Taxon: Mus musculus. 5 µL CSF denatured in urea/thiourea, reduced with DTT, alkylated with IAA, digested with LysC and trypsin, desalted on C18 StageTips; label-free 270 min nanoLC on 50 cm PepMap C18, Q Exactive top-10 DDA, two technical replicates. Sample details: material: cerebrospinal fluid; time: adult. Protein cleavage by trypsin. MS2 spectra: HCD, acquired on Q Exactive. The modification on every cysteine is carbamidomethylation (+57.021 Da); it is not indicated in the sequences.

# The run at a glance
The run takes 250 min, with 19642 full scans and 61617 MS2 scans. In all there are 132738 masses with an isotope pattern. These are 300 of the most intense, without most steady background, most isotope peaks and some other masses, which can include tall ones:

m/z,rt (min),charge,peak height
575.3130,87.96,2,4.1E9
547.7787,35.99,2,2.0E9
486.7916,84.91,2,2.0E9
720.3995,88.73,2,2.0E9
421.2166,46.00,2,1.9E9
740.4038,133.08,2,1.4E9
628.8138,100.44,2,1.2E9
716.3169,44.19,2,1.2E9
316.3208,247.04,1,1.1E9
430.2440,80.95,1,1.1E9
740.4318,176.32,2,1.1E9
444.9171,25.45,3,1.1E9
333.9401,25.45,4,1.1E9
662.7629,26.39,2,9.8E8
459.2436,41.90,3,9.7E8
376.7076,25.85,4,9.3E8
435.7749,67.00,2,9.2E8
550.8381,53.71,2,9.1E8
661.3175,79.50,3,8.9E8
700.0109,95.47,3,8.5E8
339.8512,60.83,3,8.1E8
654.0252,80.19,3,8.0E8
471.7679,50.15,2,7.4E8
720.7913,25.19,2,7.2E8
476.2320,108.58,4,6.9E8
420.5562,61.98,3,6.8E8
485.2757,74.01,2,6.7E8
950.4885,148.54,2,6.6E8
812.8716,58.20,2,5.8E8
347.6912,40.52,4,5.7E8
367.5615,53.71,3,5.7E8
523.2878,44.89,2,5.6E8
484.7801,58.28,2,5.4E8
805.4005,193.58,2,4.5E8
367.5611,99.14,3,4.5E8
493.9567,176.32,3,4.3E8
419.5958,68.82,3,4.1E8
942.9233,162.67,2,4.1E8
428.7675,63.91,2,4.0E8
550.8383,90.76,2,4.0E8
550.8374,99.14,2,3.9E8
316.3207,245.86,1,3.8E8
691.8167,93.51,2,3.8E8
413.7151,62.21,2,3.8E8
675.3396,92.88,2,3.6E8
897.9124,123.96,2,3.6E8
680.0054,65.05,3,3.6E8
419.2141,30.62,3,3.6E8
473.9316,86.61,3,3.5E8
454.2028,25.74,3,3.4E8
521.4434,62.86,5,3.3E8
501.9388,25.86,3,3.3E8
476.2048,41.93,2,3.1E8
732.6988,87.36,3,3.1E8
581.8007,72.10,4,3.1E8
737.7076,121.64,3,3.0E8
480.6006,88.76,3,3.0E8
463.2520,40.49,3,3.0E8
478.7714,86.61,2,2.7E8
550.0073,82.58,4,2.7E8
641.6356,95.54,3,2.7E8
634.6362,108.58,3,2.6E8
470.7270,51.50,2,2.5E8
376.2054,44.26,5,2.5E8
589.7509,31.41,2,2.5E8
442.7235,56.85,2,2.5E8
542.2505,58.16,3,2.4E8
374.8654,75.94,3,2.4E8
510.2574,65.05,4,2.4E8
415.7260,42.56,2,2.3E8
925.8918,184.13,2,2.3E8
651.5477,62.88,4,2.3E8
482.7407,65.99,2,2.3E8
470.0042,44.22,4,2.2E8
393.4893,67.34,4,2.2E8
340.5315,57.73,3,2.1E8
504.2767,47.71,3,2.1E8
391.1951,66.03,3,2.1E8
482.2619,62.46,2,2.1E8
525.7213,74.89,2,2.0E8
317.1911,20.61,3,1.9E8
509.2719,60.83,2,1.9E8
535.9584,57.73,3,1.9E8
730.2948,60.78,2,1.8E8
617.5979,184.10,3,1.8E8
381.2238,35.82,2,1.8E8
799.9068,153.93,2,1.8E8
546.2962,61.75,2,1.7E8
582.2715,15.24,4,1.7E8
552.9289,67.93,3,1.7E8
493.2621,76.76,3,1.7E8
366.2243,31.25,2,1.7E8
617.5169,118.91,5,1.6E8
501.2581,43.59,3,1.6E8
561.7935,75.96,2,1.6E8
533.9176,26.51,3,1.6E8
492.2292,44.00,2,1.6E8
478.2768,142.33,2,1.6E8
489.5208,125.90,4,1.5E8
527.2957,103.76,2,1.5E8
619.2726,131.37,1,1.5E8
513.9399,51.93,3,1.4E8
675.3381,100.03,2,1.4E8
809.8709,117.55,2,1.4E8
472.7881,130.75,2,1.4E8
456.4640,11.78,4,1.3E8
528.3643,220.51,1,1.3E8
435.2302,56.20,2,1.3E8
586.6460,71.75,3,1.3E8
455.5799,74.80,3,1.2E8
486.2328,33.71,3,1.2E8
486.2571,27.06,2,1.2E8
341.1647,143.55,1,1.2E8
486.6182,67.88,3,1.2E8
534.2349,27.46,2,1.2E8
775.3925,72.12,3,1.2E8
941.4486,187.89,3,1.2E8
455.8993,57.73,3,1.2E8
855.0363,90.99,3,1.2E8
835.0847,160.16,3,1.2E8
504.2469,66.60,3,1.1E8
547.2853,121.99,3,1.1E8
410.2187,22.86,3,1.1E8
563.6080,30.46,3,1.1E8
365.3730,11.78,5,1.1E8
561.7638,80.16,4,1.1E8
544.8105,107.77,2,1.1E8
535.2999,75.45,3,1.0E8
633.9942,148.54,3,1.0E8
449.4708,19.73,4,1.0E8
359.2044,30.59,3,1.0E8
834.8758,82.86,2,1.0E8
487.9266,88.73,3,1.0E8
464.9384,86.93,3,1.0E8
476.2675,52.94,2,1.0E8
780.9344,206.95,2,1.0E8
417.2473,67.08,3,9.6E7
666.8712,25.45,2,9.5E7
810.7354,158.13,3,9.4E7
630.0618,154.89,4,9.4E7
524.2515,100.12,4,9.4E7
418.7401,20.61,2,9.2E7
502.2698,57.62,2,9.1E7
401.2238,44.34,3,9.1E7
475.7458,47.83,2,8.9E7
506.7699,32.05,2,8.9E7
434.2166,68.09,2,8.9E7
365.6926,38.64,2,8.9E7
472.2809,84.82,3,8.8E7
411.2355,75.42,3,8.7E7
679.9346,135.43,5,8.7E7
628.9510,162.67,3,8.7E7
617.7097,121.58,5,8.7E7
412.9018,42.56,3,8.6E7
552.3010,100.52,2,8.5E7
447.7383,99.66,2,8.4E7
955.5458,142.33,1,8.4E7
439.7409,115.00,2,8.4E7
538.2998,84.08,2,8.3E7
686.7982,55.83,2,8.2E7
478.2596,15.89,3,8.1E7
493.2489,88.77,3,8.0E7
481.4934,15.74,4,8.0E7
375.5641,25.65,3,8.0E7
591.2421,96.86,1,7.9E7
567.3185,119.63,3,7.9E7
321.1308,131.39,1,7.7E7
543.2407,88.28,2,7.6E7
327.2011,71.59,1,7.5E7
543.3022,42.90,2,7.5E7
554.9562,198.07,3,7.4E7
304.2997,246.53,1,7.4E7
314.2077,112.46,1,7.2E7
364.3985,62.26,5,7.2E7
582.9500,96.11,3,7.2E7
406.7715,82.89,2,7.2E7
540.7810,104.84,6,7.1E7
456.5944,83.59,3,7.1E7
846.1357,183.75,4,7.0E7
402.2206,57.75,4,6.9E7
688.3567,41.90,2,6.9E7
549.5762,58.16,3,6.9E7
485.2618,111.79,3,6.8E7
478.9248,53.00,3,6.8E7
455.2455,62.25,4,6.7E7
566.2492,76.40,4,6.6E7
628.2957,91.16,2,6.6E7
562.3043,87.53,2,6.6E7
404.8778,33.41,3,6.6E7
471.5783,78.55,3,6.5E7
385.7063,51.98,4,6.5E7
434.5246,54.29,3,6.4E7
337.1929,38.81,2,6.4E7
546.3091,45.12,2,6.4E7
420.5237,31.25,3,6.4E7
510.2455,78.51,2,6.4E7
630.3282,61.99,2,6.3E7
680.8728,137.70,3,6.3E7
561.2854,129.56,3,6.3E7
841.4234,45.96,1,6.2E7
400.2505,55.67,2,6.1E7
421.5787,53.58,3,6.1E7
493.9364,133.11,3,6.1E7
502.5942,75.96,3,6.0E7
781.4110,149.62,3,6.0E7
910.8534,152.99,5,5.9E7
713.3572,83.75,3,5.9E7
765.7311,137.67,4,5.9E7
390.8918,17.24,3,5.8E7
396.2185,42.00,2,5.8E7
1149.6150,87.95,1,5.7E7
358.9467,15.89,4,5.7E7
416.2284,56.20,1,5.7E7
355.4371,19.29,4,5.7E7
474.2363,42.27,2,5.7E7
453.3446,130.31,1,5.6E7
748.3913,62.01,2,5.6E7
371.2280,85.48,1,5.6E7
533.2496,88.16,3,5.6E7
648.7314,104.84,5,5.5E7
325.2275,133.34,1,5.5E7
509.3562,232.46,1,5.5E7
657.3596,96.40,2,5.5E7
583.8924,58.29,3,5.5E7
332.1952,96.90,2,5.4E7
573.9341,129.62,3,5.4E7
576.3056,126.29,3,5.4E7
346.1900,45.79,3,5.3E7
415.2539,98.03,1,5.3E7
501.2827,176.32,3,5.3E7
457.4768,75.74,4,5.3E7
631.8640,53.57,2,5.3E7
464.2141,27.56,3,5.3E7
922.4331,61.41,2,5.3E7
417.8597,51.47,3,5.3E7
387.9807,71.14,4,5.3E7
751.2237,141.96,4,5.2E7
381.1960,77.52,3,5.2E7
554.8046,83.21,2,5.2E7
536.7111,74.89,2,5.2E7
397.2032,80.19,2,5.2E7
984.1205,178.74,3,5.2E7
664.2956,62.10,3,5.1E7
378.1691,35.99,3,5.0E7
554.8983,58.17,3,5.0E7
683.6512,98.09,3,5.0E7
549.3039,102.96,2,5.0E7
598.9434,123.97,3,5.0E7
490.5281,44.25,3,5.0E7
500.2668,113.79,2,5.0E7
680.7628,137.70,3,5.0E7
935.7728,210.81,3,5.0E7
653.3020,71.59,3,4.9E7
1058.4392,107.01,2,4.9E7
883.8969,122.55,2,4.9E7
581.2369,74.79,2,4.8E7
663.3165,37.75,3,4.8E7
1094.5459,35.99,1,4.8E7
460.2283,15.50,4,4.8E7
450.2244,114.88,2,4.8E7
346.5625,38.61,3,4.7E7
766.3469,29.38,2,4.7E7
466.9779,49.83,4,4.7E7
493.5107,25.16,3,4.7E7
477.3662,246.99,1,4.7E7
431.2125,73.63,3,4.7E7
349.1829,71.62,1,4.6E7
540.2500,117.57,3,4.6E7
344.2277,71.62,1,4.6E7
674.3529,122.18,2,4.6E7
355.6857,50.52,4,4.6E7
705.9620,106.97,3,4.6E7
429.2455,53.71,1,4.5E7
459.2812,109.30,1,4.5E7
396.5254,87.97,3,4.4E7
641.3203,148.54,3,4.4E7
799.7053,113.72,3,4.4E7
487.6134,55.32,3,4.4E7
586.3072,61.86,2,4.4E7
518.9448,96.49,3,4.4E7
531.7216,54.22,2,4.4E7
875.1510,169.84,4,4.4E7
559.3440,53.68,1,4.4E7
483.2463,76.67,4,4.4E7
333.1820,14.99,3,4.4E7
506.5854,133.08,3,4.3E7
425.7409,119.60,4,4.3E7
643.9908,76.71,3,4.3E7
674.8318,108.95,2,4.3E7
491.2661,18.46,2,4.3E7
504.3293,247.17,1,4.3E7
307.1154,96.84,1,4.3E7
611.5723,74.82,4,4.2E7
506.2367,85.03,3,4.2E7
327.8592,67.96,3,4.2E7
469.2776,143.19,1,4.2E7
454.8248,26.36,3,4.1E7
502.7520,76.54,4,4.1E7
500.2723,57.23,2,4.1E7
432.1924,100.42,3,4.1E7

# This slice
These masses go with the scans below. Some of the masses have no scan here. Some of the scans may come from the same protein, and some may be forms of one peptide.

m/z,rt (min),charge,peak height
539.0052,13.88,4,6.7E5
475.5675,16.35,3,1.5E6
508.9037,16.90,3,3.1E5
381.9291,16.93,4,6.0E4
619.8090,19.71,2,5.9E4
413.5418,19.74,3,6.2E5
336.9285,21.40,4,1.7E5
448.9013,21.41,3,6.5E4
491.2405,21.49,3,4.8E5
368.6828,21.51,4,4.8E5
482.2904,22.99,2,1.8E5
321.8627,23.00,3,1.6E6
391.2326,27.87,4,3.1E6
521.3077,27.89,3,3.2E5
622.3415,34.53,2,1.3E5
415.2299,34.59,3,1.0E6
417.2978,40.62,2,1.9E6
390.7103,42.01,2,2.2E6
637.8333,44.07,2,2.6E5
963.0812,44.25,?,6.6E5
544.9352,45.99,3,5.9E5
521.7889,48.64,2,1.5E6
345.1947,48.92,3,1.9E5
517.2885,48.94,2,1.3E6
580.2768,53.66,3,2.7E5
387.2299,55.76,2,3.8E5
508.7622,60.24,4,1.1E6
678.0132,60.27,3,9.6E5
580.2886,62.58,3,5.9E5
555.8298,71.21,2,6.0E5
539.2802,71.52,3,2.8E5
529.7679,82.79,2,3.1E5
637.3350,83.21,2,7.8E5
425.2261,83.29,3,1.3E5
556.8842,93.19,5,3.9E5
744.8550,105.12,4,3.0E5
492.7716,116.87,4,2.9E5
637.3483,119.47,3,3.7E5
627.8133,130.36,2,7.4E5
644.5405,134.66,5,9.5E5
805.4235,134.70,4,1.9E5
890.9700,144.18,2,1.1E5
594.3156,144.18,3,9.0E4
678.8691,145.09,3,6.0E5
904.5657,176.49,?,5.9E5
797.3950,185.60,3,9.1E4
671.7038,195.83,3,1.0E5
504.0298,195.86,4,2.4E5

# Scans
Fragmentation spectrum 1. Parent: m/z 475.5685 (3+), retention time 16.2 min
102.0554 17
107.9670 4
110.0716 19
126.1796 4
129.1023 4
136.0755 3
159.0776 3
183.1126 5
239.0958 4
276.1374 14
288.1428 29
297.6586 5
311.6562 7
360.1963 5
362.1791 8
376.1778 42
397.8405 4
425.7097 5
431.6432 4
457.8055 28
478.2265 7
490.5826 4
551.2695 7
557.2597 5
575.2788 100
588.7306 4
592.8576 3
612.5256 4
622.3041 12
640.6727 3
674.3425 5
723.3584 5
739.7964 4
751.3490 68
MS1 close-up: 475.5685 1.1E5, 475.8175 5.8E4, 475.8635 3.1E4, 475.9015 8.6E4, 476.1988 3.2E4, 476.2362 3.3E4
Interpreted peaks: none made
Interpretation: none found

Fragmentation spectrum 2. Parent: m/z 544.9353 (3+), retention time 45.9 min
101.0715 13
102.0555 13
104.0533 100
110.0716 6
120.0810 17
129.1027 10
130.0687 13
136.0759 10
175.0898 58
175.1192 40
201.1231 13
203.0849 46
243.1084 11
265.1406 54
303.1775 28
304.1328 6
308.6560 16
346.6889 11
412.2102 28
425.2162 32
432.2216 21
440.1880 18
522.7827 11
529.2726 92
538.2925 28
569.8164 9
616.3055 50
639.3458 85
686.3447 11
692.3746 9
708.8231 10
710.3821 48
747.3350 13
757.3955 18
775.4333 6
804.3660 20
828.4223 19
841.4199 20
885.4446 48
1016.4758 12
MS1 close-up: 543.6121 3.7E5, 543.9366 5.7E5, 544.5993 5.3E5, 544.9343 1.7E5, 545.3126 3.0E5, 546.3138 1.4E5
Interpreted peaks: imm M at 104.0533, y5 at 529.2726, y5++ at 265.1406, y6 at 616.3055, b9 at 885.4446, y1 at 175.1192, y3 at 303.1775, y4 at 432.2216, y8 at 804.3660, b8 at 828.4223, y6++ at 308.6560, imm E at 102.0555, b10 at 1016.4758, b6 at 686.3447
Interpretation: GEIRTEAAGMSPEGAR via the M+1 peak [0.99]

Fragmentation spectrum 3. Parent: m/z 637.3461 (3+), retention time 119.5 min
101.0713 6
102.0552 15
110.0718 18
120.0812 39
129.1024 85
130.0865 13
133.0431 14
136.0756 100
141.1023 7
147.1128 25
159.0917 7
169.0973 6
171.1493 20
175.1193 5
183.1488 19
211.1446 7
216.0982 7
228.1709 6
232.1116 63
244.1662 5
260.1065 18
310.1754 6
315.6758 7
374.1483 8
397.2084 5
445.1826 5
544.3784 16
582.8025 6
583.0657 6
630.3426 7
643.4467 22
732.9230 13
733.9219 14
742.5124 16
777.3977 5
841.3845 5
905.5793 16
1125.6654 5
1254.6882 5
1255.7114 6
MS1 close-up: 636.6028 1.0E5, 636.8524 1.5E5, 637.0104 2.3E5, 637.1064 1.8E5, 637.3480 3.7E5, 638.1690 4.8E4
Interpreted peaks: imm Y at 136.0756, y1-H2O at 129.1024, a2 at 232.1116, y1 at 147.1128, y6 at 643.4467, int. PL-CO at 183.1488, b2 at 260.1065, y7 at 742.5124, y5 at 544.3784, y8 at 905.5793, imm E at 102.0552, a1 at 133.0431, y13++ at 732.9230, y1-NH3 at 130.0865, b3 at 374.1483, int. PL at 211.1446, int. AP-CO at 141.1023, int. AP at 169.0973, int. VK at 228.1709, b8 at 841.3845, int. PLEG at 397.2084, y11 at 1254.6882, y10 at 1125.6654, b4 at 445.1826
Interpretation: CVNAPLEGYYVVAVVKK via the M+1 peak [0.99]

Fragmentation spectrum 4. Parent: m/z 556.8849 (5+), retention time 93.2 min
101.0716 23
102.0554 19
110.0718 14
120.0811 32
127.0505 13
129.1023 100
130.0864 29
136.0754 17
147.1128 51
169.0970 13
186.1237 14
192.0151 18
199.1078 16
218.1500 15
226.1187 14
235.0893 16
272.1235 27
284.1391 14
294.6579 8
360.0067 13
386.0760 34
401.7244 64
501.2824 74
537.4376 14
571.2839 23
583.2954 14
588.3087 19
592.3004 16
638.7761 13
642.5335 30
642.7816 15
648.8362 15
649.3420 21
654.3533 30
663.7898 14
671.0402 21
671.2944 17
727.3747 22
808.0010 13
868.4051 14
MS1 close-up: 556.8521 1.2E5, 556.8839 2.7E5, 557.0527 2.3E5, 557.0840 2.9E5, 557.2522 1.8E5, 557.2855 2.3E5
Interpreted peaks: y1-H2O at 129.1023, y4 at 501.2824, y1 at 147.1128, imm F at 120.0811, y1-NH3 at 130.0864, b3 at 272.1235, imm Q at 101.0716, y10++ at 571.2839, y6 at 727.3747, b12++ iso1 at 649.3420, imm E at 102.0554, b11++ at 592.3004, b12++ at 648.8362, y2 at 218.1500, imm H at 110.0718, b8-H2O at 868.4051, b11-H2O++ at 583.2954
Interpretation: GDVAFMKHPTVLQNTDGKNPEPWAK [0.90]

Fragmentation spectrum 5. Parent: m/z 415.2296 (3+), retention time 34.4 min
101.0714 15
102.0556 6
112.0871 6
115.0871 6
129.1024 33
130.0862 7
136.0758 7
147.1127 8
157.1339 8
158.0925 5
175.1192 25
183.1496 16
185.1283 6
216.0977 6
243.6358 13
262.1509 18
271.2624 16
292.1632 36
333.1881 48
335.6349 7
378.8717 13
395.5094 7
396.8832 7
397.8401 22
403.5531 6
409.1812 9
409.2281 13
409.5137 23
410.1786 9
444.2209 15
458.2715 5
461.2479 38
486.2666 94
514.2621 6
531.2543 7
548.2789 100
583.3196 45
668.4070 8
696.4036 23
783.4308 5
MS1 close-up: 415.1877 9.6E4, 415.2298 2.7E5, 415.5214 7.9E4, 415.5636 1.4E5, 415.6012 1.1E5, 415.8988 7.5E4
Interpreted peaks: y5 at 548.2789, b4 at 486.2666, y3 at 333.1881, b5 at 583.3196, y4 at 461.2479, b5++ at 292.1632, y1 at 175.1192, b6 at 696.4036, y2 at 262.1509, y4-NH3 at 444.2209, imm Q at 101.0714, b4++ at 243.6358, parent-H2O+++ at 409.2281, a6 at 668.4070, y5-NH3 at 531.2543, imm R-NH3 at 112.0871, imm E at 102.0556, int. SQ at 216.0977, y1-NH3 at 158.0925, a4 at 458.2715, b7 at 783.4308
Interpretation: SRLEPLSQASR [0.99]

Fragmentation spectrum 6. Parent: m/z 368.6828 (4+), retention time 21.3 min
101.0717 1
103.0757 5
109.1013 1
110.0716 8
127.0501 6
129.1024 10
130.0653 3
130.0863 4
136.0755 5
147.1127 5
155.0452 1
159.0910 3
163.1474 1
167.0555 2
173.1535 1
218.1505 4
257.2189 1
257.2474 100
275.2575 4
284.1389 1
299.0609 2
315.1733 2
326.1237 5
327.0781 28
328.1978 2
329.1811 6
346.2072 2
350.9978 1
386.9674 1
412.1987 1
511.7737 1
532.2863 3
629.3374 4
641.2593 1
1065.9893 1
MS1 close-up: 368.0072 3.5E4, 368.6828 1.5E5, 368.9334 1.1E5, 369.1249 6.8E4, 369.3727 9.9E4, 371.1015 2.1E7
Interpreted peaks: y1-H2O at 129.1024, imm H at 110.0716, y3-NH3 at 329.1811, imm Y at 136.0755, y1 at 147.1127, y5 at 629.3374, y1-NH3 at 130.0863, y2 at 218.1505, imm W at 159.0910, y4 at 532.2863, y3 at 346.2072, y5++ at 315.1733, y3-H2O at 328.1978, imm Q at 101.0717, b2-NH3 at 155.0452, y8++ at 511.7737, int. QPW at 412.1987
Interpretation: GNDYHKQPWQAK [0.99]

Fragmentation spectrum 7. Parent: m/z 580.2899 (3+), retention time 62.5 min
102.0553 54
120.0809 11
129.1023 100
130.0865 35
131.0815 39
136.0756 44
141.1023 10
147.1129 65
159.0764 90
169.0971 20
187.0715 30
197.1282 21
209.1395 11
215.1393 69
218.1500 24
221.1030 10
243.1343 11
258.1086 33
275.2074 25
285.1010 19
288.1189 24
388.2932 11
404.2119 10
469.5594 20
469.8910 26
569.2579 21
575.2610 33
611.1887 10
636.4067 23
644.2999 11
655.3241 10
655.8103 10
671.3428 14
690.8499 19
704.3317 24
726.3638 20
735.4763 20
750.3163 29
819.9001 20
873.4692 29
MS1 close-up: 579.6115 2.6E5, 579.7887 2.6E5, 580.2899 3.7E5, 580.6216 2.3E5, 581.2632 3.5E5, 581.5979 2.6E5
Interpreted peaks: y1-H2O at 129.1023, b2 at 159.0764, y1 at 147.1129, imm E at 102.0553, a2 at 131.0815, y1-NH3 at 130.0865, int. GEA at 258.1086, y2 at 275.2074, b3 at 288.1189, y5 at 636.4067, y6 at 735.4763, y12++ at 690.8499, y3 at 388.2932, imm F at 120.0809
Interpretation: TGEAADENSEVTFIKK [0.99]

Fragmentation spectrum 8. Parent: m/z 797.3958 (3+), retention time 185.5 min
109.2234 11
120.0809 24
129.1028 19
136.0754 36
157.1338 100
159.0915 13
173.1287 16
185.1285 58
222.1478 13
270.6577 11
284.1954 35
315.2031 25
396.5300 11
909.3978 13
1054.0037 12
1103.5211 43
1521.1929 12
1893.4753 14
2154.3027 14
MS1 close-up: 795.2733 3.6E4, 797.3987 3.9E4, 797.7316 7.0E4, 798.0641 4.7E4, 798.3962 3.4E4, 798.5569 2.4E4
Interpreted peaks: a2 at 157.1338, b2 at 185.1285, y19++ at 1103.5211, imm Y at 136.0754, b3 at 284.1954, y3 at 315.2031, imm F at 120.0809, y1-H2O at 129.1028, imm W at 159.0915, y18++ at 1054.0037
Interpretation: AIVVDPVHGFMYWTDWGTPAK [0.60]; else another sequence or form [0.40]

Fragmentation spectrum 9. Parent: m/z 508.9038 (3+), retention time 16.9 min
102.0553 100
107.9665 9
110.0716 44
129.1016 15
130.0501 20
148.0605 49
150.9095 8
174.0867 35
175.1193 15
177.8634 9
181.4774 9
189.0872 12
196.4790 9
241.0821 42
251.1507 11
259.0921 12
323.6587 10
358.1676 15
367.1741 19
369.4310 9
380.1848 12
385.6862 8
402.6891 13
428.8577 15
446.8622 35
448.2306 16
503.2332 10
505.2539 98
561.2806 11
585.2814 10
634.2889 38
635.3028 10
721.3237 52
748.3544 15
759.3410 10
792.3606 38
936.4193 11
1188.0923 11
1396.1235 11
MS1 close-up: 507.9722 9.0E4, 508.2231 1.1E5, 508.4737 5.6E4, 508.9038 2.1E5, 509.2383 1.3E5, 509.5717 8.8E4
Interpreted peaks: imm E at 102.0553, y4 at 505.2539, y6 at 721.3237, imm H at 110.0716, y5 at 634.2889, y7 at 792.3606, a2 at 174.0867, b7++ at 367.1741, y3 at 448.2306, b7-H2O++ at 358.1676, y1 at 175.1193, b8++ at 402.6891, int. HL at 251.1507, y9 at 936.4193, b6++ at 323.6587, parent-NH3+++ at 503.2332, y11-NH3++ at 585.2814
Interpretation: NSHLHGSASEGSWR [0.99]

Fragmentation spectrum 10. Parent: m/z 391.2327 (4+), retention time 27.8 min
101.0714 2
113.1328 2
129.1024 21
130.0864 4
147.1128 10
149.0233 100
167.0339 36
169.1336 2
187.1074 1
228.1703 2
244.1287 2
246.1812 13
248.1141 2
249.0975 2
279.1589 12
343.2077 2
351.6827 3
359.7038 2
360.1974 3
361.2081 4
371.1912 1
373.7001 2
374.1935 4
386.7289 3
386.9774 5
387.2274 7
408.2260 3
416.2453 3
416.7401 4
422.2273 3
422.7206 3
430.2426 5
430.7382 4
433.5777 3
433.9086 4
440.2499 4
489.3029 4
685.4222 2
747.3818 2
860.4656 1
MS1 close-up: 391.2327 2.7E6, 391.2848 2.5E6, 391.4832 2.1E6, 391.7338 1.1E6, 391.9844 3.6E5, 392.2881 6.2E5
Interpreted peaks: y1-H2O at 129.1024, y2 at 246.1812, y1 at 147.1128, parent-NH3++++ iso1 at 387.2274, parent-NH3++++ at 386.9774, b7-H2O++ at 430.2426, y1-NH3 at 130.0864, y3 at 361.2081, b6-NH3++ at 374.1935, y4 at 489.3029, int. PVKD at 440.2499, b7-NH3++ at 430.7382, parent-H2O++++ at 386.7289, b6-NH3 at 747.3818, y6 at 685.4222, b2-NH3 at 249.0975, b6-H2O++ at 373.7001, a1 at 101.0714, y2-H2O at 228.1703, b2-H2O at 248.1141, b7-NH3 at 860.4656, int. EQL at 371.1912
Interpretation: QHKEQLLPVKDVK [0.90]

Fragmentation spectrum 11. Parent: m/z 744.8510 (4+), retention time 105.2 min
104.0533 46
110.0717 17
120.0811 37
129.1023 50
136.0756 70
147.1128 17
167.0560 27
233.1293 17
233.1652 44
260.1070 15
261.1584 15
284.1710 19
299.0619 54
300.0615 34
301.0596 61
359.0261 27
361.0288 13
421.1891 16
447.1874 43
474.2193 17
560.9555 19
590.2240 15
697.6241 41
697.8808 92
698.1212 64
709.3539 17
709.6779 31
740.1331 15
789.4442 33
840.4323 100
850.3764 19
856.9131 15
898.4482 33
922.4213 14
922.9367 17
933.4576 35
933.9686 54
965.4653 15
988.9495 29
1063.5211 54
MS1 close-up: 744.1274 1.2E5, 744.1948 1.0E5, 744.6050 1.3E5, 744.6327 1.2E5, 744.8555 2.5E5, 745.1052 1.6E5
Interpreted peaks: y16++ at 840.4323, imm Y at 136.0756, y20++ at 1063.5211, y1-H2O at 129.1023, a2 at 233.1652, int. DPYA at 447.1874, imm F at 120.0811, y18++ at 933.4576, y2 at 284.1710, b8 at 850.3764, imm H at 110.0717, y1 at 147.1128, y20+++ at 709.3539, b3 at 421.1891, b2 at 261.1584
Interpretation: FLCTGGVDPYADPNTCKGDSGGPLIVHK via the M+1 peak [0.80]; else another sequence or form [0.20]

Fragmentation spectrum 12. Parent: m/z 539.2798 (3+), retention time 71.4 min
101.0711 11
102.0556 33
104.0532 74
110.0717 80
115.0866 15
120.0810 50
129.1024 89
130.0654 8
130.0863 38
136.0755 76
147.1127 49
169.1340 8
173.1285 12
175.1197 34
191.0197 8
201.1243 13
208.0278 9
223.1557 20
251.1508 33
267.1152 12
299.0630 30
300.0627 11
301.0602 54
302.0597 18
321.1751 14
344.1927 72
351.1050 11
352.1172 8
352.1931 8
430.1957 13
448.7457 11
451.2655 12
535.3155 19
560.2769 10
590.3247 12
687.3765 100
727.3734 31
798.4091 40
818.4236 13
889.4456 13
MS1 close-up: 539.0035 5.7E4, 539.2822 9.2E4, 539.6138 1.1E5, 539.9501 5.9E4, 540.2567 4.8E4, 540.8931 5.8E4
Interpreted peaks: y6 at 687.3765, imm H at 110.0717, imm M at 104.0532, y6++ at 344.1927, imm F at 120.0810, b7 at 798.4091, y1 at 175.1197, imm E at 102.0556, b2 at 251.1508, b6 at 727.3734, a2 at 223.1557, y8 at 889.4456, y7 at 818.4236, int. TV at 201.1243, int. TV-CO at 173.1285, b4 at 451.2655, y5 at 590.3247, b3 at 352.1931
Interpretation: HLTVFEAMPTKADR [0.99]

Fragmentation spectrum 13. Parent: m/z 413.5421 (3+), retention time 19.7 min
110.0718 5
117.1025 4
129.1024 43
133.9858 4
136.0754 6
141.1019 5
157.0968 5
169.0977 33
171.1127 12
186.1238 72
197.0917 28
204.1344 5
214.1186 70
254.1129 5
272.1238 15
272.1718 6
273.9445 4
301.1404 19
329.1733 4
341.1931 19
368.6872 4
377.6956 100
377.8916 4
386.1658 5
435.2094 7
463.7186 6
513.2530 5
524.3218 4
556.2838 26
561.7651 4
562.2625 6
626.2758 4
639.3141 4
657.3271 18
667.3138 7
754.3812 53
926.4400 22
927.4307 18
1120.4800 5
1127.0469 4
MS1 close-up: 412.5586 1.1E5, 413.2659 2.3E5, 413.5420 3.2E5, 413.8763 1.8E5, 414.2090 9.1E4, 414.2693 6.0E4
Interpreted peaks: y7++ at 377.6956, a2 at 186.1238, b2 at 214.1186, y7 at 754.3812, y1-H2O at 129.1024, b2-NH3 at 197.0917, y5 at 556.2838, y9 at 926.4400, y3 at 341.1931, y6 at 657.3271, int. VGD at 272.1238, y8++ at 435.2094, y9++ at 463.7186, int. NVGD at 386.1658, y2 at 204.1344, y10++ at 513.2530, int. VG at 157.0968, imm H at 110.0718, y6-H2O at 639.3141, y7-H2O++ at 368.6872, y6++ at 329.1733, y11-NH3++ at 561.7651
Interpretation: VNVGDPTSQHGK [0.99]

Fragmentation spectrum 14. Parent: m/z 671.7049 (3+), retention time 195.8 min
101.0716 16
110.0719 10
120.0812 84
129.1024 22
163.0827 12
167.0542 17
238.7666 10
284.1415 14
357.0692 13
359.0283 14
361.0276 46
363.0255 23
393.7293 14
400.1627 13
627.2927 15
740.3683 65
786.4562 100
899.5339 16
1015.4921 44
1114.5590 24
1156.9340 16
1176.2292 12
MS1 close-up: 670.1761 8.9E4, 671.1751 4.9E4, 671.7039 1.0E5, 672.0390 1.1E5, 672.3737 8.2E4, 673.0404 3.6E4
Interpreted peaks: y6 at 786.4562, imm F at 120.0812, b6 at 740.3683, b8 at 1015.4921, b9 at 1114.5590, y1-H2O at 129.1024, y7 at 899.5339, imm Q at 101.0716, b5 at 627.2927, int. PW at 284.1415, y6++ at 393.7293, b3 at 400.1627, imm H at 110.0719
Interpretation: DFHINLFQVLPWLKDK [0.90]

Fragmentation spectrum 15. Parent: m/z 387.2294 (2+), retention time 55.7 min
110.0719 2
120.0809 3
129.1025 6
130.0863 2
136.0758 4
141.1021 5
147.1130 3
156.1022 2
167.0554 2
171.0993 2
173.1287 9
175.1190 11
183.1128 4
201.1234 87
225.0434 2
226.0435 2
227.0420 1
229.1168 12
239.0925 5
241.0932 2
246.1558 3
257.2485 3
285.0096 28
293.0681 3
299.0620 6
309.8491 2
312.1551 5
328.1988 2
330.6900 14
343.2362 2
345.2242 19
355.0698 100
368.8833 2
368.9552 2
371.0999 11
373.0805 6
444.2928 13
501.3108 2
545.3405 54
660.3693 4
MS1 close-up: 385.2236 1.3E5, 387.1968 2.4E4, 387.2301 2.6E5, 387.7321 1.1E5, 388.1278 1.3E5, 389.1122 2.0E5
Interpreted peaks: a2 at 201.1234, y5 at 545.3405, y3 at 345.2242, y4 at 444.2928, b2 at 229.1168, y1 at 175.1190, b3-H2O at 312.1551, y2 at 246.1558, y3-NH3 at 328.1988
Interpretation: DITVVAR [0.95]

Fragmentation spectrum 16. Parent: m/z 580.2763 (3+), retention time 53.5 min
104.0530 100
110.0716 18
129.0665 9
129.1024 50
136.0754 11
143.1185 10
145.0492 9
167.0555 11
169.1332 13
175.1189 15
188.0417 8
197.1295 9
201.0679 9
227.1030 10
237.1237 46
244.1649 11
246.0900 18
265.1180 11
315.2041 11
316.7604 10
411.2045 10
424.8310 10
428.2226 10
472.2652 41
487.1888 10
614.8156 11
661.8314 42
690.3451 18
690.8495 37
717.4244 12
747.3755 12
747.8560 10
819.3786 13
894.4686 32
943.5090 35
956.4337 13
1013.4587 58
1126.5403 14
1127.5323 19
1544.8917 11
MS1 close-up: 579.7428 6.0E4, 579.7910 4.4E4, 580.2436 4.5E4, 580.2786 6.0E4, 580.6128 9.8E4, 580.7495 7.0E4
Interpreted peaks: imm M at 104.0530, y9 at 1013.4587, y12++ at 661.8314, y6 at 690.3451, b2 at 246.0900, imm H at 110.0716, y1 at 175.1189, y10 at 1126.5403, y7 at 819.3786, y8 at 956.4337, y14++ at 747.3755
Interpretation: MNNGPVLGHEEEVGTR [0.99]

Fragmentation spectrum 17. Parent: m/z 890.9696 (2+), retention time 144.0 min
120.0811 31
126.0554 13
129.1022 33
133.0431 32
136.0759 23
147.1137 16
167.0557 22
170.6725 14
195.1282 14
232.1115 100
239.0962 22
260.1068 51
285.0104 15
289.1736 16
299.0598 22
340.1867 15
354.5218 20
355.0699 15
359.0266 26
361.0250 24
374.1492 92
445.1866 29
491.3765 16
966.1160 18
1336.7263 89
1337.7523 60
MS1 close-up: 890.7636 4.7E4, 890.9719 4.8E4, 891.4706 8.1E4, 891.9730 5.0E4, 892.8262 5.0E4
Interpreted peaks: a2 at 232.1115, b3 at 374.1492, b2 at 260.1068, y1-H2O at 129.1022, a1 at 133.0431, b4 at 445.1866, imm Y at 136.0759, y1 at 147.1137, int. PLE at 340.1867
Interpretation: CVNAPLEGYYVVAVVK [0.90]

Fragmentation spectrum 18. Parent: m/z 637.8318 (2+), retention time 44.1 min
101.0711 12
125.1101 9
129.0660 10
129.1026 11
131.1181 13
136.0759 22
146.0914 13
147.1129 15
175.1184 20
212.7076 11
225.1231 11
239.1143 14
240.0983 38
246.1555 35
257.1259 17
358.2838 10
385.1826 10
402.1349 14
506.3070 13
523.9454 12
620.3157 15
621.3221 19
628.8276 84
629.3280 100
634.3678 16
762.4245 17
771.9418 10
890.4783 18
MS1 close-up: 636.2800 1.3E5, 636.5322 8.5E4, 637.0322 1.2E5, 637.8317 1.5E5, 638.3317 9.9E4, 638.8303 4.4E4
Interpreted peaks: parent-H2O++ iso1 at 629.3280, parent-H2O++ at 628.8276, b2-NH3 at 240.0983, y2 at 246.1555, y1 at 175.1184, y7 at 890.4783, y6 at 762.4245, b2 at 257.1259, y5 at 634.3678, b2-H2O at 239.1143, y4 at 506.3070, a1 at 101.0711, b3 at 385.1826
Interpretation: QQQQQQFLAR [0.99]

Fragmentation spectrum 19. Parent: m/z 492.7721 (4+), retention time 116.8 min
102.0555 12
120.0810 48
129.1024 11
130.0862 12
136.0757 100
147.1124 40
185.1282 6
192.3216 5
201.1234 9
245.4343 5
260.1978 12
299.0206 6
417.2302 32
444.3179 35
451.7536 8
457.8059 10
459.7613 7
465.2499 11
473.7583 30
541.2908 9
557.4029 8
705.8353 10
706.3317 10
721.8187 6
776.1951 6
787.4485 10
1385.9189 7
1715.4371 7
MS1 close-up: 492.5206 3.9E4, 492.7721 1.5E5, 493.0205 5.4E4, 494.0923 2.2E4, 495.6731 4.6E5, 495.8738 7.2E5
Interpreted peaks: imm Y at 136.0757, imm F at 120.0810, y1 at 147.1124, y4 at 444.3179, b8++ at 473.7583, y2 at 260.1978, y1-NH3 at 130.0862, imm E at 102.0555, y1-H2O at 129.1024, b8-NH3++ at 465.2499, b12++ iso1 at 706.3317, y7 at 787.4485, b12++ at 705.8353, int. IS at 201.1234, y5 at 557.4029, int. IA at 185.1282
Interpretation: RKQGISEFYADDIALLK via the M+1 peak [0.90]

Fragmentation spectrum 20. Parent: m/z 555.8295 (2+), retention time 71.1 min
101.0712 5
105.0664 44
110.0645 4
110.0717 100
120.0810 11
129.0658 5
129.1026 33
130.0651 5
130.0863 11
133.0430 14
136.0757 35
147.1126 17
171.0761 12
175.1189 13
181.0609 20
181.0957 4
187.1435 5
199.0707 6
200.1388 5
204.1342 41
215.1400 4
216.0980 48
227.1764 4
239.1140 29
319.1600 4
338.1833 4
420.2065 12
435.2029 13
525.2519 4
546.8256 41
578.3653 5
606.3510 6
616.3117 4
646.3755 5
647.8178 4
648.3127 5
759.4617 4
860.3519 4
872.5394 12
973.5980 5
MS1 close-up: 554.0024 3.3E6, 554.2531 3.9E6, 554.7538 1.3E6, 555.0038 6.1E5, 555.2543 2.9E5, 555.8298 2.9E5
Interpreted peaks: imm H at 110.0717, y2 at 204.1342, parent-H2O++ at 546.8256, y1-H2O at 129.1026, b2 at 239.1140, y1 at 147.1126, y4 at 420.2065, y8 at 872.5394, y1-NH3 at 130.0863, b5 at 578.3653, y6 at 646.3755, int. TI-CO at 187.1435, y9 at 973.5980, y3 at 319.1600, int. II at 227.1764, int. TI at 215.1400, y7 at 759.4617
Interpretation: HTIILLTDGK [0.99]

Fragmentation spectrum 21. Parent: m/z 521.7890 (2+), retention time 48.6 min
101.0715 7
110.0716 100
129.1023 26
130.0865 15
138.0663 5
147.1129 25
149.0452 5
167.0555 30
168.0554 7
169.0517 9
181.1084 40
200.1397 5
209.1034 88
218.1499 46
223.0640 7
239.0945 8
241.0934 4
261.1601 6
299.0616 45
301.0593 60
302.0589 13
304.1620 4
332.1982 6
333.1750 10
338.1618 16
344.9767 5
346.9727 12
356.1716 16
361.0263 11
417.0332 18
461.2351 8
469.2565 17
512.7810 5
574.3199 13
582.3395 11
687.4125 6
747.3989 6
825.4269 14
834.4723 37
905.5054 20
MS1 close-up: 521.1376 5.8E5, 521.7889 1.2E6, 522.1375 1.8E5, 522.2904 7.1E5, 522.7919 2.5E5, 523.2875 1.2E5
Interpreted peaks: imm H at 110.0716, b2 at 209.1034, y2 at 218.1499, a2 at 181.1084, y7 at 834.4723, y1-H2O at 129.1023, y1 at 147.1129, y8 at 905.5054, b4 at 469.2565, b3-H2O at 338.1618, b3 at 356.1716, y1-NH3 at 130.0865, b7 at 825.4269, y5 at 574.3199, b5 at 582.3395, y3 at 333.1750, y4 at 461.2351, imm Q at 101.0715, int. FI at 261.1601, int. AFI at 332.1982, y2-H2O at 200.1397, parent-H2O++ at 512.7810
Interpretation: HAFILQDAK [0.99]

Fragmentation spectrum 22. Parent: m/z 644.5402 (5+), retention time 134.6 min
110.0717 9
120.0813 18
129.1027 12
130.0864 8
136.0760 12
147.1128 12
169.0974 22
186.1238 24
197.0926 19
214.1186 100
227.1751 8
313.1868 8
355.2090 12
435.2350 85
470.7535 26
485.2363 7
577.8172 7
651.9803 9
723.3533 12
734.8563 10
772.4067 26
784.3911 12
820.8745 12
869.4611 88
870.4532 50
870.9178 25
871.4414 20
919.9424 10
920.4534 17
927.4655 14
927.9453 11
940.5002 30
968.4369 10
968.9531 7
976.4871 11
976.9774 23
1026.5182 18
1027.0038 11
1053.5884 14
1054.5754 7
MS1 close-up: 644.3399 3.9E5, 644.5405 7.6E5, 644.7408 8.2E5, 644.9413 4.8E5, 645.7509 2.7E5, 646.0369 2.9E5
Interpreted peaks: b2 at 214.1186, y8 at 869.4611, y8++ at 435.2350, y9 at 940.5002, y9++ at 470.7535, y7 at 772.4067, a2 at 186.1238, b18++ at 976.9774, int. AP at 169.0974, b2-NH3 at 197.0926, imm F at 120.0813, y10 at 1053.5884, y1-H2O at 129.1027, y1 at 147.1128, y3 at 355.2090, imm H at 110.0717, int. II at 227.1751, b3 at 313.1868, y1-NH3 at 130.0864, b5 at 485.2363, y19-H2O++ at 1054.5754
Interpretation: VNVGDPTSQHGKEFLVEDVIIAPGFNVHAK via the M+1 peak [0.90]

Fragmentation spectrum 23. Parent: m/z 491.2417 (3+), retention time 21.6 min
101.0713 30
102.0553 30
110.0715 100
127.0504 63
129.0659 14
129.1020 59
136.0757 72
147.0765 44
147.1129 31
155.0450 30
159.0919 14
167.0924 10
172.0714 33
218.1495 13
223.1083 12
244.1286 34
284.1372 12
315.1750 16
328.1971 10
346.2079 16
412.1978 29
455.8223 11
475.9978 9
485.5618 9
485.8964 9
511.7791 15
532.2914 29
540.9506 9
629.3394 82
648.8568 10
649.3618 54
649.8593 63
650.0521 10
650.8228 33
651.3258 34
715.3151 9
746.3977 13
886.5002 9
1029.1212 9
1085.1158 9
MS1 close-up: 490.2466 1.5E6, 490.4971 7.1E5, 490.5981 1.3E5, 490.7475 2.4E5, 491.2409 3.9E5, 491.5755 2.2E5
Same neutral mass as scan 6, at another charge and at about the same time. The peaks in common include scan 6's y1, y2, y3, y4, y5, y5++ and y8++.
Interpreted peaks: imm H at 110.0715, y5 at 629.3394, imm Y at 136.0757, y1-H2O at 129.1020, y10++ iso1 at 651.3258, b2 at 172.0714, y10++ at 650.8228, y1 at 147.1129, b2-NH3 at 155.0450, imm Q at 101.0713, int. QPW at 412.1978, y4 at 532.2914, y3 at 346.2079, y5++ at 315.1750, y8++ at 511.7791, imm W at 159.0919, y2 at 218.1495, int. PW at 284.1372, y3-H2O at 328.1971, parent-NH3+++ iso1 at 485.8964, b6 at 715.3151, parent-NH3+++ at 485.5618
Interpretation: GNDYHKQPWQAK [0.99]

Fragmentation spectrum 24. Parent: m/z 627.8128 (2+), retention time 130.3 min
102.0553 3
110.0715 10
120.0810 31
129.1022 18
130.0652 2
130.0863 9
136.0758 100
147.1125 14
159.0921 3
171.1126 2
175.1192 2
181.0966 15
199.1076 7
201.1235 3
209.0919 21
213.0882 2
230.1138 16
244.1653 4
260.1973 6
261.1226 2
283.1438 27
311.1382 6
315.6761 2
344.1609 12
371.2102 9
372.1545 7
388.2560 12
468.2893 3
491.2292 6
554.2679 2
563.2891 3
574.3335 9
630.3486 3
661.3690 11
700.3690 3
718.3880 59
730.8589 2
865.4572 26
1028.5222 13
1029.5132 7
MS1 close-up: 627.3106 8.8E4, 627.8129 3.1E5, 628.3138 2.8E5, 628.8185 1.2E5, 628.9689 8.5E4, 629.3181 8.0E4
Interpreted peaks: imm Y at 136.0758, y7 at 718.3880, imm F at 120.0810, int. YF-CO at 283.1438, y8 at 865.4572, b2-H2O at 209.0919, y1-H2O at 129.1022, y1 at 147.1125, y9 at 1028.5222, y4 at 388.2560, y6 at 661.3690, y5 at 574.3335, y1-NH3 at 130.0863, b3-H2O at 372.1545, a2 at 199.1076, y2 at 260.1973, int. YF at 311.1382, a1 at 102.0553, y10++ at 563.2891, imm W at 159.0921, int. PY at 261.1226
Interpretation: EPYFGSWGALK [0.99]

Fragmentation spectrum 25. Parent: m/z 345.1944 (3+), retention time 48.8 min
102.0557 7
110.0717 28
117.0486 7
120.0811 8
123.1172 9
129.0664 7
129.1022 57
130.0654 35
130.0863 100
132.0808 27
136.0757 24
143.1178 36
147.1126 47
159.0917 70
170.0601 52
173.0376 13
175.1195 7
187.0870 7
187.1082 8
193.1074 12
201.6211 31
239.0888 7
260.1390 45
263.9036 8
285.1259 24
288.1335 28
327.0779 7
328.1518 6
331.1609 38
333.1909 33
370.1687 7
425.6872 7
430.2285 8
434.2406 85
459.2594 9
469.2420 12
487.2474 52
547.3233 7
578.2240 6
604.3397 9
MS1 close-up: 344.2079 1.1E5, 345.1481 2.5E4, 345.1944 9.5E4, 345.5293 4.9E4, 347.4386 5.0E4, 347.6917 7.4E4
Interpreted peaks: y1-NH3 at 130.0863, y3 at 434.2406, imm W at 159.0917, y1-H2O at 129.1022, b5 at 487.2474, y1 at 147.1126, int. TW-CO at 260.1390, b3 at 331.1609, y2 at 333.1909, int. TW at 288.1335, b5-H2O at 469.2420, y5 at 604.3397, b4 at 430.2285, y4 at 547.3233
Interpretation: KSDVGITWK [0.99]

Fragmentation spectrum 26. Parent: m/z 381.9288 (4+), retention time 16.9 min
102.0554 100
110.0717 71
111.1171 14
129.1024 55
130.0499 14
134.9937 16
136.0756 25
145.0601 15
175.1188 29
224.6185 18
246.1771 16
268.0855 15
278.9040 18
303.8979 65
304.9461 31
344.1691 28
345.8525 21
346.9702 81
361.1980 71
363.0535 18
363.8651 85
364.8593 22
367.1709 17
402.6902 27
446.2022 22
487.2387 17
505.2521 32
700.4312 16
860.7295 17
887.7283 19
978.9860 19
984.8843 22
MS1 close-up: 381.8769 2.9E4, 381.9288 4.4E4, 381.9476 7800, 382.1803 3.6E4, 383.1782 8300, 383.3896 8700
The same neutral mass as scan 9, in a different charge state and at about the same time. Recurring here: scan 9's b7++, b8++, y1 and y4.
Interpreted peaks: imm E at 102.0554, imm H at 110.0717, y2 at 361.1980, y4 at 505.2521, y1 at 175.1188, y2-NH3 at 344.1691, b8++ at 402.6902, b9++ at 446.2022, y3++ at 224.6185, b7++ at 367.1709, y4-H2O at 487.2387
Interpretation: NSHLHGSASEGSWR [0.99]

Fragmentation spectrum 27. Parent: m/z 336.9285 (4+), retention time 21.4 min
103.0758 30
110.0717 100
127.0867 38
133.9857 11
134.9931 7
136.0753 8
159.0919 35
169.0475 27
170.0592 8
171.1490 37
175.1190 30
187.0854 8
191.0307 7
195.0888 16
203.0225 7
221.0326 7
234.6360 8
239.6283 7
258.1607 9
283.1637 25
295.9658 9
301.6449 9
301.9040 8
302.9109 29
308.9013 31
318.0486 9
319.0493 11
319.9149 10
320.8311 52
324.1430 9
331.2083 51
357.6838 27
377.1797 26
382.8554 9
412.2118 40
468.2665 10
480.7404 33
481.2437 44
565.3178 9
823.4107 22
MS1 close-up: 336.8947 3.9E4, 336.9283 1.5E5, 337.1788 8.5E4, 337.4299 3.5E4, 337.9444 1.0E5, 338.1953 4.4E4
Interpreted peaks: imm H at 110.0717, y9+++ at 320.8311, y3 at 331.2083, y8++ at 412.2118, a2 at 171.1490, imm W at 159.0919, y9++ at 480.7404, y1 at 175.1190, y5++ at 283.1637, y8 at 823.4107, int. HG at 195.0888, y4 at 468.2665, y10+++ at 382.8554, y5 at 565.3178, int. WH at 324.1430, y4++ at 234.6360
Interpretation: VVWHGSNPHGVR [0.99]

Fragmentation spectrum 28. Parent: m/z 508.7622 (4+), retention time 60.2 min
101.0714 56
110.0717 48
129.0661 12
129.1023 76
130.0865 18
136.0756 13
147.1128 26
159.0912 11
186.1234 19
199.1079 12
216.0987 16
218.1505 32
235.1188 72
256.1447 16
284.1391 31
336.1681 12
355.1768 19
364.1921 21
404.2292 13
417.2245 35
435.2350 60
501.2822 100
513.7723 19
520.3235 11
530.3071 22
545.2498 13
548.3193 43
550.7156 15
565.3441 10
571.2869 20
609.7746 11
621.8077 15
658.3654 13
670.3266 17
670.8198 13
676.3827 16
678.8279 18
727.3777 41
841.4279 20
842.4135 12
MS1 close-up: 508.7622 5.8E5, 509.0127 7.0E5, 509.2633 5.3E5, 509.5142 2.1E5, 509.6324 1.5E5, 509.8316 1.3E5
Relative to scan 4, the neutral mass is about 748.37 Da lighter. Shared peaks include scan 4's y1, y2, y4, y6 and y10++.
Interpreted peaks: y4 at 501.2822, y1-H2O at 129.1023, b2 at 235.1188, b4 at 435.2350, imm Q at 101.0714, imm H at 110.0717, b5 at 548.3193, y6 at 727.3777, b4-H2O at 417.2245, y2 at 218.1505, int. PW at 284.1391, y1 at 147.1128, b5-H2O at 530.3071, y6++ at 364.1921, y7 at 841.4279, y10++ at 571.2869, int. PWA at 355.1768, int. GK at 186.1234, y9++ at 513.7723, y1-NH3 at 130.0865, y12++ at 678.8279, int. NT at 216.0987, b6 at 676.3827, int. PW-CO at 256.1447, y11++ at 621.8077, y3 at 404.2292, b6-H2O at 658.3654, b3 at 336.1681, int. PT at 199.1079, a5 at 520.3235, imm W at 159.0912
Interpretation: HPTVLQNTDGKNPEPWAK [0.99]

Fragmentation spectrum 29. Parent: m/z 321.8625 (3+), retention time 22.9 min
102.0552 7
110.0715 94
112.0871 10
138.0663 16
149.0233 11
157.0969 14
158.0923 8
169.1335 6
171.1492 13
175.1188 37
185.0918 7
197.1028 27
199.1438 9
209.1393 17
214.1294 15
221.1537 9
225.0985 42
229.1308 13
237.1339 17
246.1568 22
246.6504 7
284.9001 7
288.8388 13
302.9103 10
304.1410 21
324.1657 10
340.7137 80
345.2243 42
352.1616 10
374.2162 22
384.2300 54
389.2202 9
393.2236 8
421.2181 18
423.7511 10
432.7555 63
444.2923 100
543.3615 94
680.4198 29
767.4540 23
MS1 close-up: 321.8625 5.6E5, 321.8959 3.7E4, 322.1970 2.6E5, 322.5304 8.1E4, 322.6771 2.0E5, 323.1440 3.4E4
Interpreted peaks: y4 at 444.2923, y5 at 543.3615, imm H at 110.0715, y6++ at 340.7137, y8++ at 432.7555, y7++ at 384.2300, int. SH at 225.0985, y3 at 345.2243, y1 at 175.1188, y6 at 680.4198, int. SH-CO at 197.1028, y7 at 767.4540, y2 at 246.1568, b4 at 421.2181, int. HV-CO at 209.1393, int. HV at 237.1339, int. PS-CO at 157.0969, y8+++ at 288.8388, int. VV-CO at 171.1492, y2-NH3 at 229.1308, int. SHV at 324.1657, y8-H2O++ at 423.7511, imm R-NH3 at 112.0871, int. VV at 199.1438, a4 at 393.2236, y1-NH3 at 158.0923, int. PS at 185.0918, a2 at 169.1335
Interpretation: VPSHVVVAR [0.99]

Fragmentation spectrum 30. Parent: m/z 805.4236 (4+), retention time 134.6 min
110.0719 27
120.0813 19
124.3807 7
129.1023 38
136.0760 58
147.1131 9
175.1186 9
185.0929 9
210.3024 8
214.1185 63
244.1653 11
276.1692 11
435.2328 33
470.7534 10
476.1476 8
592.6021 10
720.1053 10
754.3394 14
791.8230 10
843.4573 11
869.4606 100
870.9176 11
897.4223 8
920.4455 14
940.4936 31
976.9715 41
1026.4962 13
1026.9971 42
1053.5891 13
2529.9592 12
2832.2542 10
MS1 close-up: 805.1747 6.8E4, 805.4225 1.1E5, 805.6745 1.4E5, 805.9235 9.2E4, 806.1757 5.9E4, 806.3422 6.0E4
Interpreted peaks: y8 at 869.4606, b2 at 214.1185, b19++ iso1 at 1026.9971, b18++ at 976.9715, y1-H2O at 129.1023, y8++ at 435.2328, y9 at 940.4936, imm H at 110.0719, imm F at 120.0813, y10 at 1053.5891, b19++ at 1026.4962, y9++ at 470.7534, y1 at 147.1131
Interpretation: VNVGDPTSQHGKEFLVEDVIIAPGFNVHAK via the M+1 peak [0.60]; else another sequence or form [0.40]

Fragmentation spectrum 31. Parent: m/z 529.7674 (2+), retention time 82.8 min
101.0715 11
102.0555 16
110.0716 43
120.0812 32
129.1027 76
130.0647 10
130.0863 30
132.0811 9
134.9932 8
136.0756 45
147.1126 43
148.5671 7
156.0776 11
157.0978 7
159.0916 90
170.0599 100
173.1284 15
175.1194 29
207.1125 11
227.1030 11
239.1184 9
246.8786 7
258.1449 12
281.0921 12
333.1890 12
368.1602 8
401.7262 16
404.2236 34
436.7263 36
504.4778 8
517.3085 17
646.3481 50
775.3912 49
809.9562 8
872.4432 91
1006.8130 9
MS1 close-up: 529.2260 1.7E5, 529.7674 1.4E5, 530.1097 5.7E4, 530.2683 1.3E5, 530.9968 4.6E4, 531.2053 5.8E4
Interpreted peaks: y8 at 872.4432, imm W at 159.0916, y6 at 646.3481, y7 at 775.3912, y8++ at 436.7263, y4 at 404.2236, y1 at 175.1194, y5 at 517.3085, imm E at 102.0555, y3 at 333.1890, int. PE at 227.1030
Interpretation: WPEELASAR [0.99]

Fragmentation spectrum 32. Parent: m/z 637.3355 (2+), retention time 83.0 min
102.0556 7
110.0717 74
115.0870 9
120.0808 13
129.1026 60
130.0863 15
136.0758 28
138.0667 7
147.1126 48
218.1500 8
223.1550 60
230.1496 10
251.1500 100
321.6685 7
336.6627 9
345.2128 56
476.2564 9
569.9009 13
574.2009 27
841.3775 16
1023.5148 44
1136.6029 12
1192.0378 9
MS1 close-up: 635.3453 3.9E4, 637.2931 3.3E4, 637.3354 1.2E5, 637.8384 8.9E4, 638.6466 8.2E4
Relative to scan 12, the neutral mass is about 342.16 Da lighter. Recurring here: scan 12's b2. Moved by the same mass: scan 12's y6 to 345.2128 (y3 here), y7 to 476.2564 (y4 here).
Interpreted peaks: b2 at 251.1500, imm H at 110.0717, a2 at 223.1550, y1-H2O at 129.1026, y3 at 345.2128, y1 at 147.1126, y9 at 1023.5148, y1-NH3 at 130.0863, imm F at 120.0808, y10 at 1136.6029, y2-H2O at 230.1496, y4 at 476.2564, imm E at 102.0556
Interpretation: HLTVFEAMPTK [0.99]

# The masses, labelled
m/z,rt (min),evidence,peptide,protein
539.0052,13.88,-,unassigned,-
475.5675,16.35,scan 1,unassigned,-
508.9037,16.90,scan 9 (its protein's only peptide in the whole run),NSHLHGSASEGSWR,Adamts3 (rests on one peptide)
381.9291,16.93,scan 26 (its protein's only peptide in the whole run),NSHLHGSASEGSWR,Adamts3 (rests on one peptide)
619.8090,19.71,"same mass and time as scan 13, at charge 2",VNVGDPTSQHGK,Complement C2 (B8JJN0)
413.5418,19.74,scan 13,VNVGDPTSQHGK,Complement C2 (B8JJN0)
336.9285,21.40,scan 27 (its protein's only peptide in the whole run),VVWHGSNPHGVR,Col15a1 (rests on one peptide)
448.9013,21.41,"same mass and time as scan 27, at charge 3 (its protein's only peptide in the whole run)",VVWHGSNPHGVR,Col15a1 (rests on one peptide)
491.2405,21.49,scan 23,GNDYHKQPWQAK,Complement C2 (B8JJN0)
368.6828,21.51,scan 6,GNDYHKQPWQAK,Complement C2 (B8JJN0)
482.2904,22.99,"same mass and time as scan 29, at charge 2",VPSHVVVAR,Inhca
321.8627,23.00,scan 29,VPSHVVVAR,Inhca
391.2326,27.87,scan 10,QHKEQLLPVKDVK,Complement C2 (B8JJN0)
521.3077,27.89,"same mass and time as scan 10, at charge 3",QHKEQLLPVKDVK,Complement C2 (B8JJN0)
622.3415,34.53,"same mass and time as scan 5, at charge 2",SRLEPLSQASR,Sorcs3
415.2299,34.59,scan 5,SRLEPLSQASR,Sorcs3
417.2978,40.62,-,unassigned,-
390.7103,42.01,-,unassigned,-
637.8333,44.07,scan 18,QQQQQQFLAR,Golim4
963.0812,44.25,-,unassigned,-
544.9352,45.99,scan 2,GEIRTEAAGMSPEGAR via the M+1 peak,Sorcs3
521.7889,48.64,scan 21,HAFILQDAK,Complement C2 (B8JJN0)
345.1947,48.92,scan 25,KSDVGITWK,Inhca
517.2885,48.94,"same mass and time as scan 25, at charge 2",KSDVGITWK,Inhca
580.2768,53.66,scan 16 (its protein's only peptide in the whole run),MNNGPVLGHEEEVGTR,St3gal6 (rests on one peptide)
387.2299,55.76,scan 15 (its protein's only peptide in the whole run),DITVVAR,Tmeff1 (rests on one peptide)
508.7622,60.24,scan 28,HPTVLQNTDGKNPEPWAK,Inhca
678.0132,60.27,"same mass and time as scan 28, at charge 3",HPTVLQNTDGKNPEPWAK,Inhca
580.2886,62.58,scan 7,TGEAADENSEVTFIKK,C5
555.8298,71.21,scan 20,HTIILLTDGK,Complement C2 (B8JJN0)
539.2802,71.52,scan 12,HLTVFEAMPTKADR,Inhca
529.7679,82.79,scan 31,WPEELASAR,Sorcs3
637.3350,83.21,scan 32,HLTVFEAMPTK,Inhca
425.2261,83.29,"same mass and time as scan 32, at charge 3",HLTVFEAMPTK,Inhca
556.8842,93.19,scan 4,GDVAFMKHPTVLQNTDGKNPEPWAK,Inhca
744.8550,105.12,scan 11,FLCTGGVDPYADPNTCKGDSGGPLIVHK via the M+1 peak (uncertain),"Complement C2 (B8JJN0), if the peptide is right"
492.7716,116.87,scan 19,RKQGISEFYADDIALLK via the M+1 peak,Complement C2 (B8JJN0)
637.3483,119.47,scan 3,CVNAPLEGYYVVAVVKK via the M+1 peak,Inhca
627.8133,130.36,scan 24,EPYFGSWGALK,Inhca
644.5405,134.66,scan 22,VNVGDPTSQHGKEFLVEDVIIAPGFNVHAK via the M+1 peak,Complement C2 (B8JJN0)
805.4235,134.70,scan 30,VNVGDPTSQHGKEFLVEDVIIAPGFNVHAK via the M+1 peak (uncertain),"Complement C2 (B8JJN0), if the peptide is right"
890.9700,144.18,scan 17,CVNAPLEGYYVVAVVK,Inhca
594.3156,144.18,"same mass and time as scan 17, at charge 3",CVNAPLEGYYVVAVVK,Inhca
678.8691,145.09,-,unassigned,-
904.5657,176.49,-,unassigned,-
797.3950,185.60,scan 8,AIVVDPVHGFMYWTDWGTPAK (uncertain),"Ldlr, if the peptide is right"
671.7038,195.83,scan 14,DFHINLFQVLPWLKDK,Complement C2 (B8JJN0)
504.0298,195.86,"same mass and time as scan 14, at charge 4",DFHINLFQVLPWLKDK,Complement C2 (B8JJN0)

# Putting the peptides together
- Scans 2, 5 and 31: 3 peptides of VPS10 domain-containing receptor SorCS3 (Sorcs3, Q8VI51). These scans cover residues 68-76 and 85-111 of its 1219 residues.
- Scans 3, 4, 12, 17, 24, 25, 28, 29 and 32: 9 peptides of Inhibitor of carbonic anhydrase (Inhca, Q9DBD0). These scans cover residues 202-212, 226-239, 265-273, 438-462 and 550-574 of its 700 residues.
- Scans 6, 10, 13, 14, 19, 20, 21, 22 and 23: 8 peptides of Complement C2 (Gm20547, B8JJN0). These scans cover residues 223-232, 289-297, 376-422, 999-1010, 1129-1141 and 1252-1267 of its 1276 residues. Scans 11 and 30 may belong here too.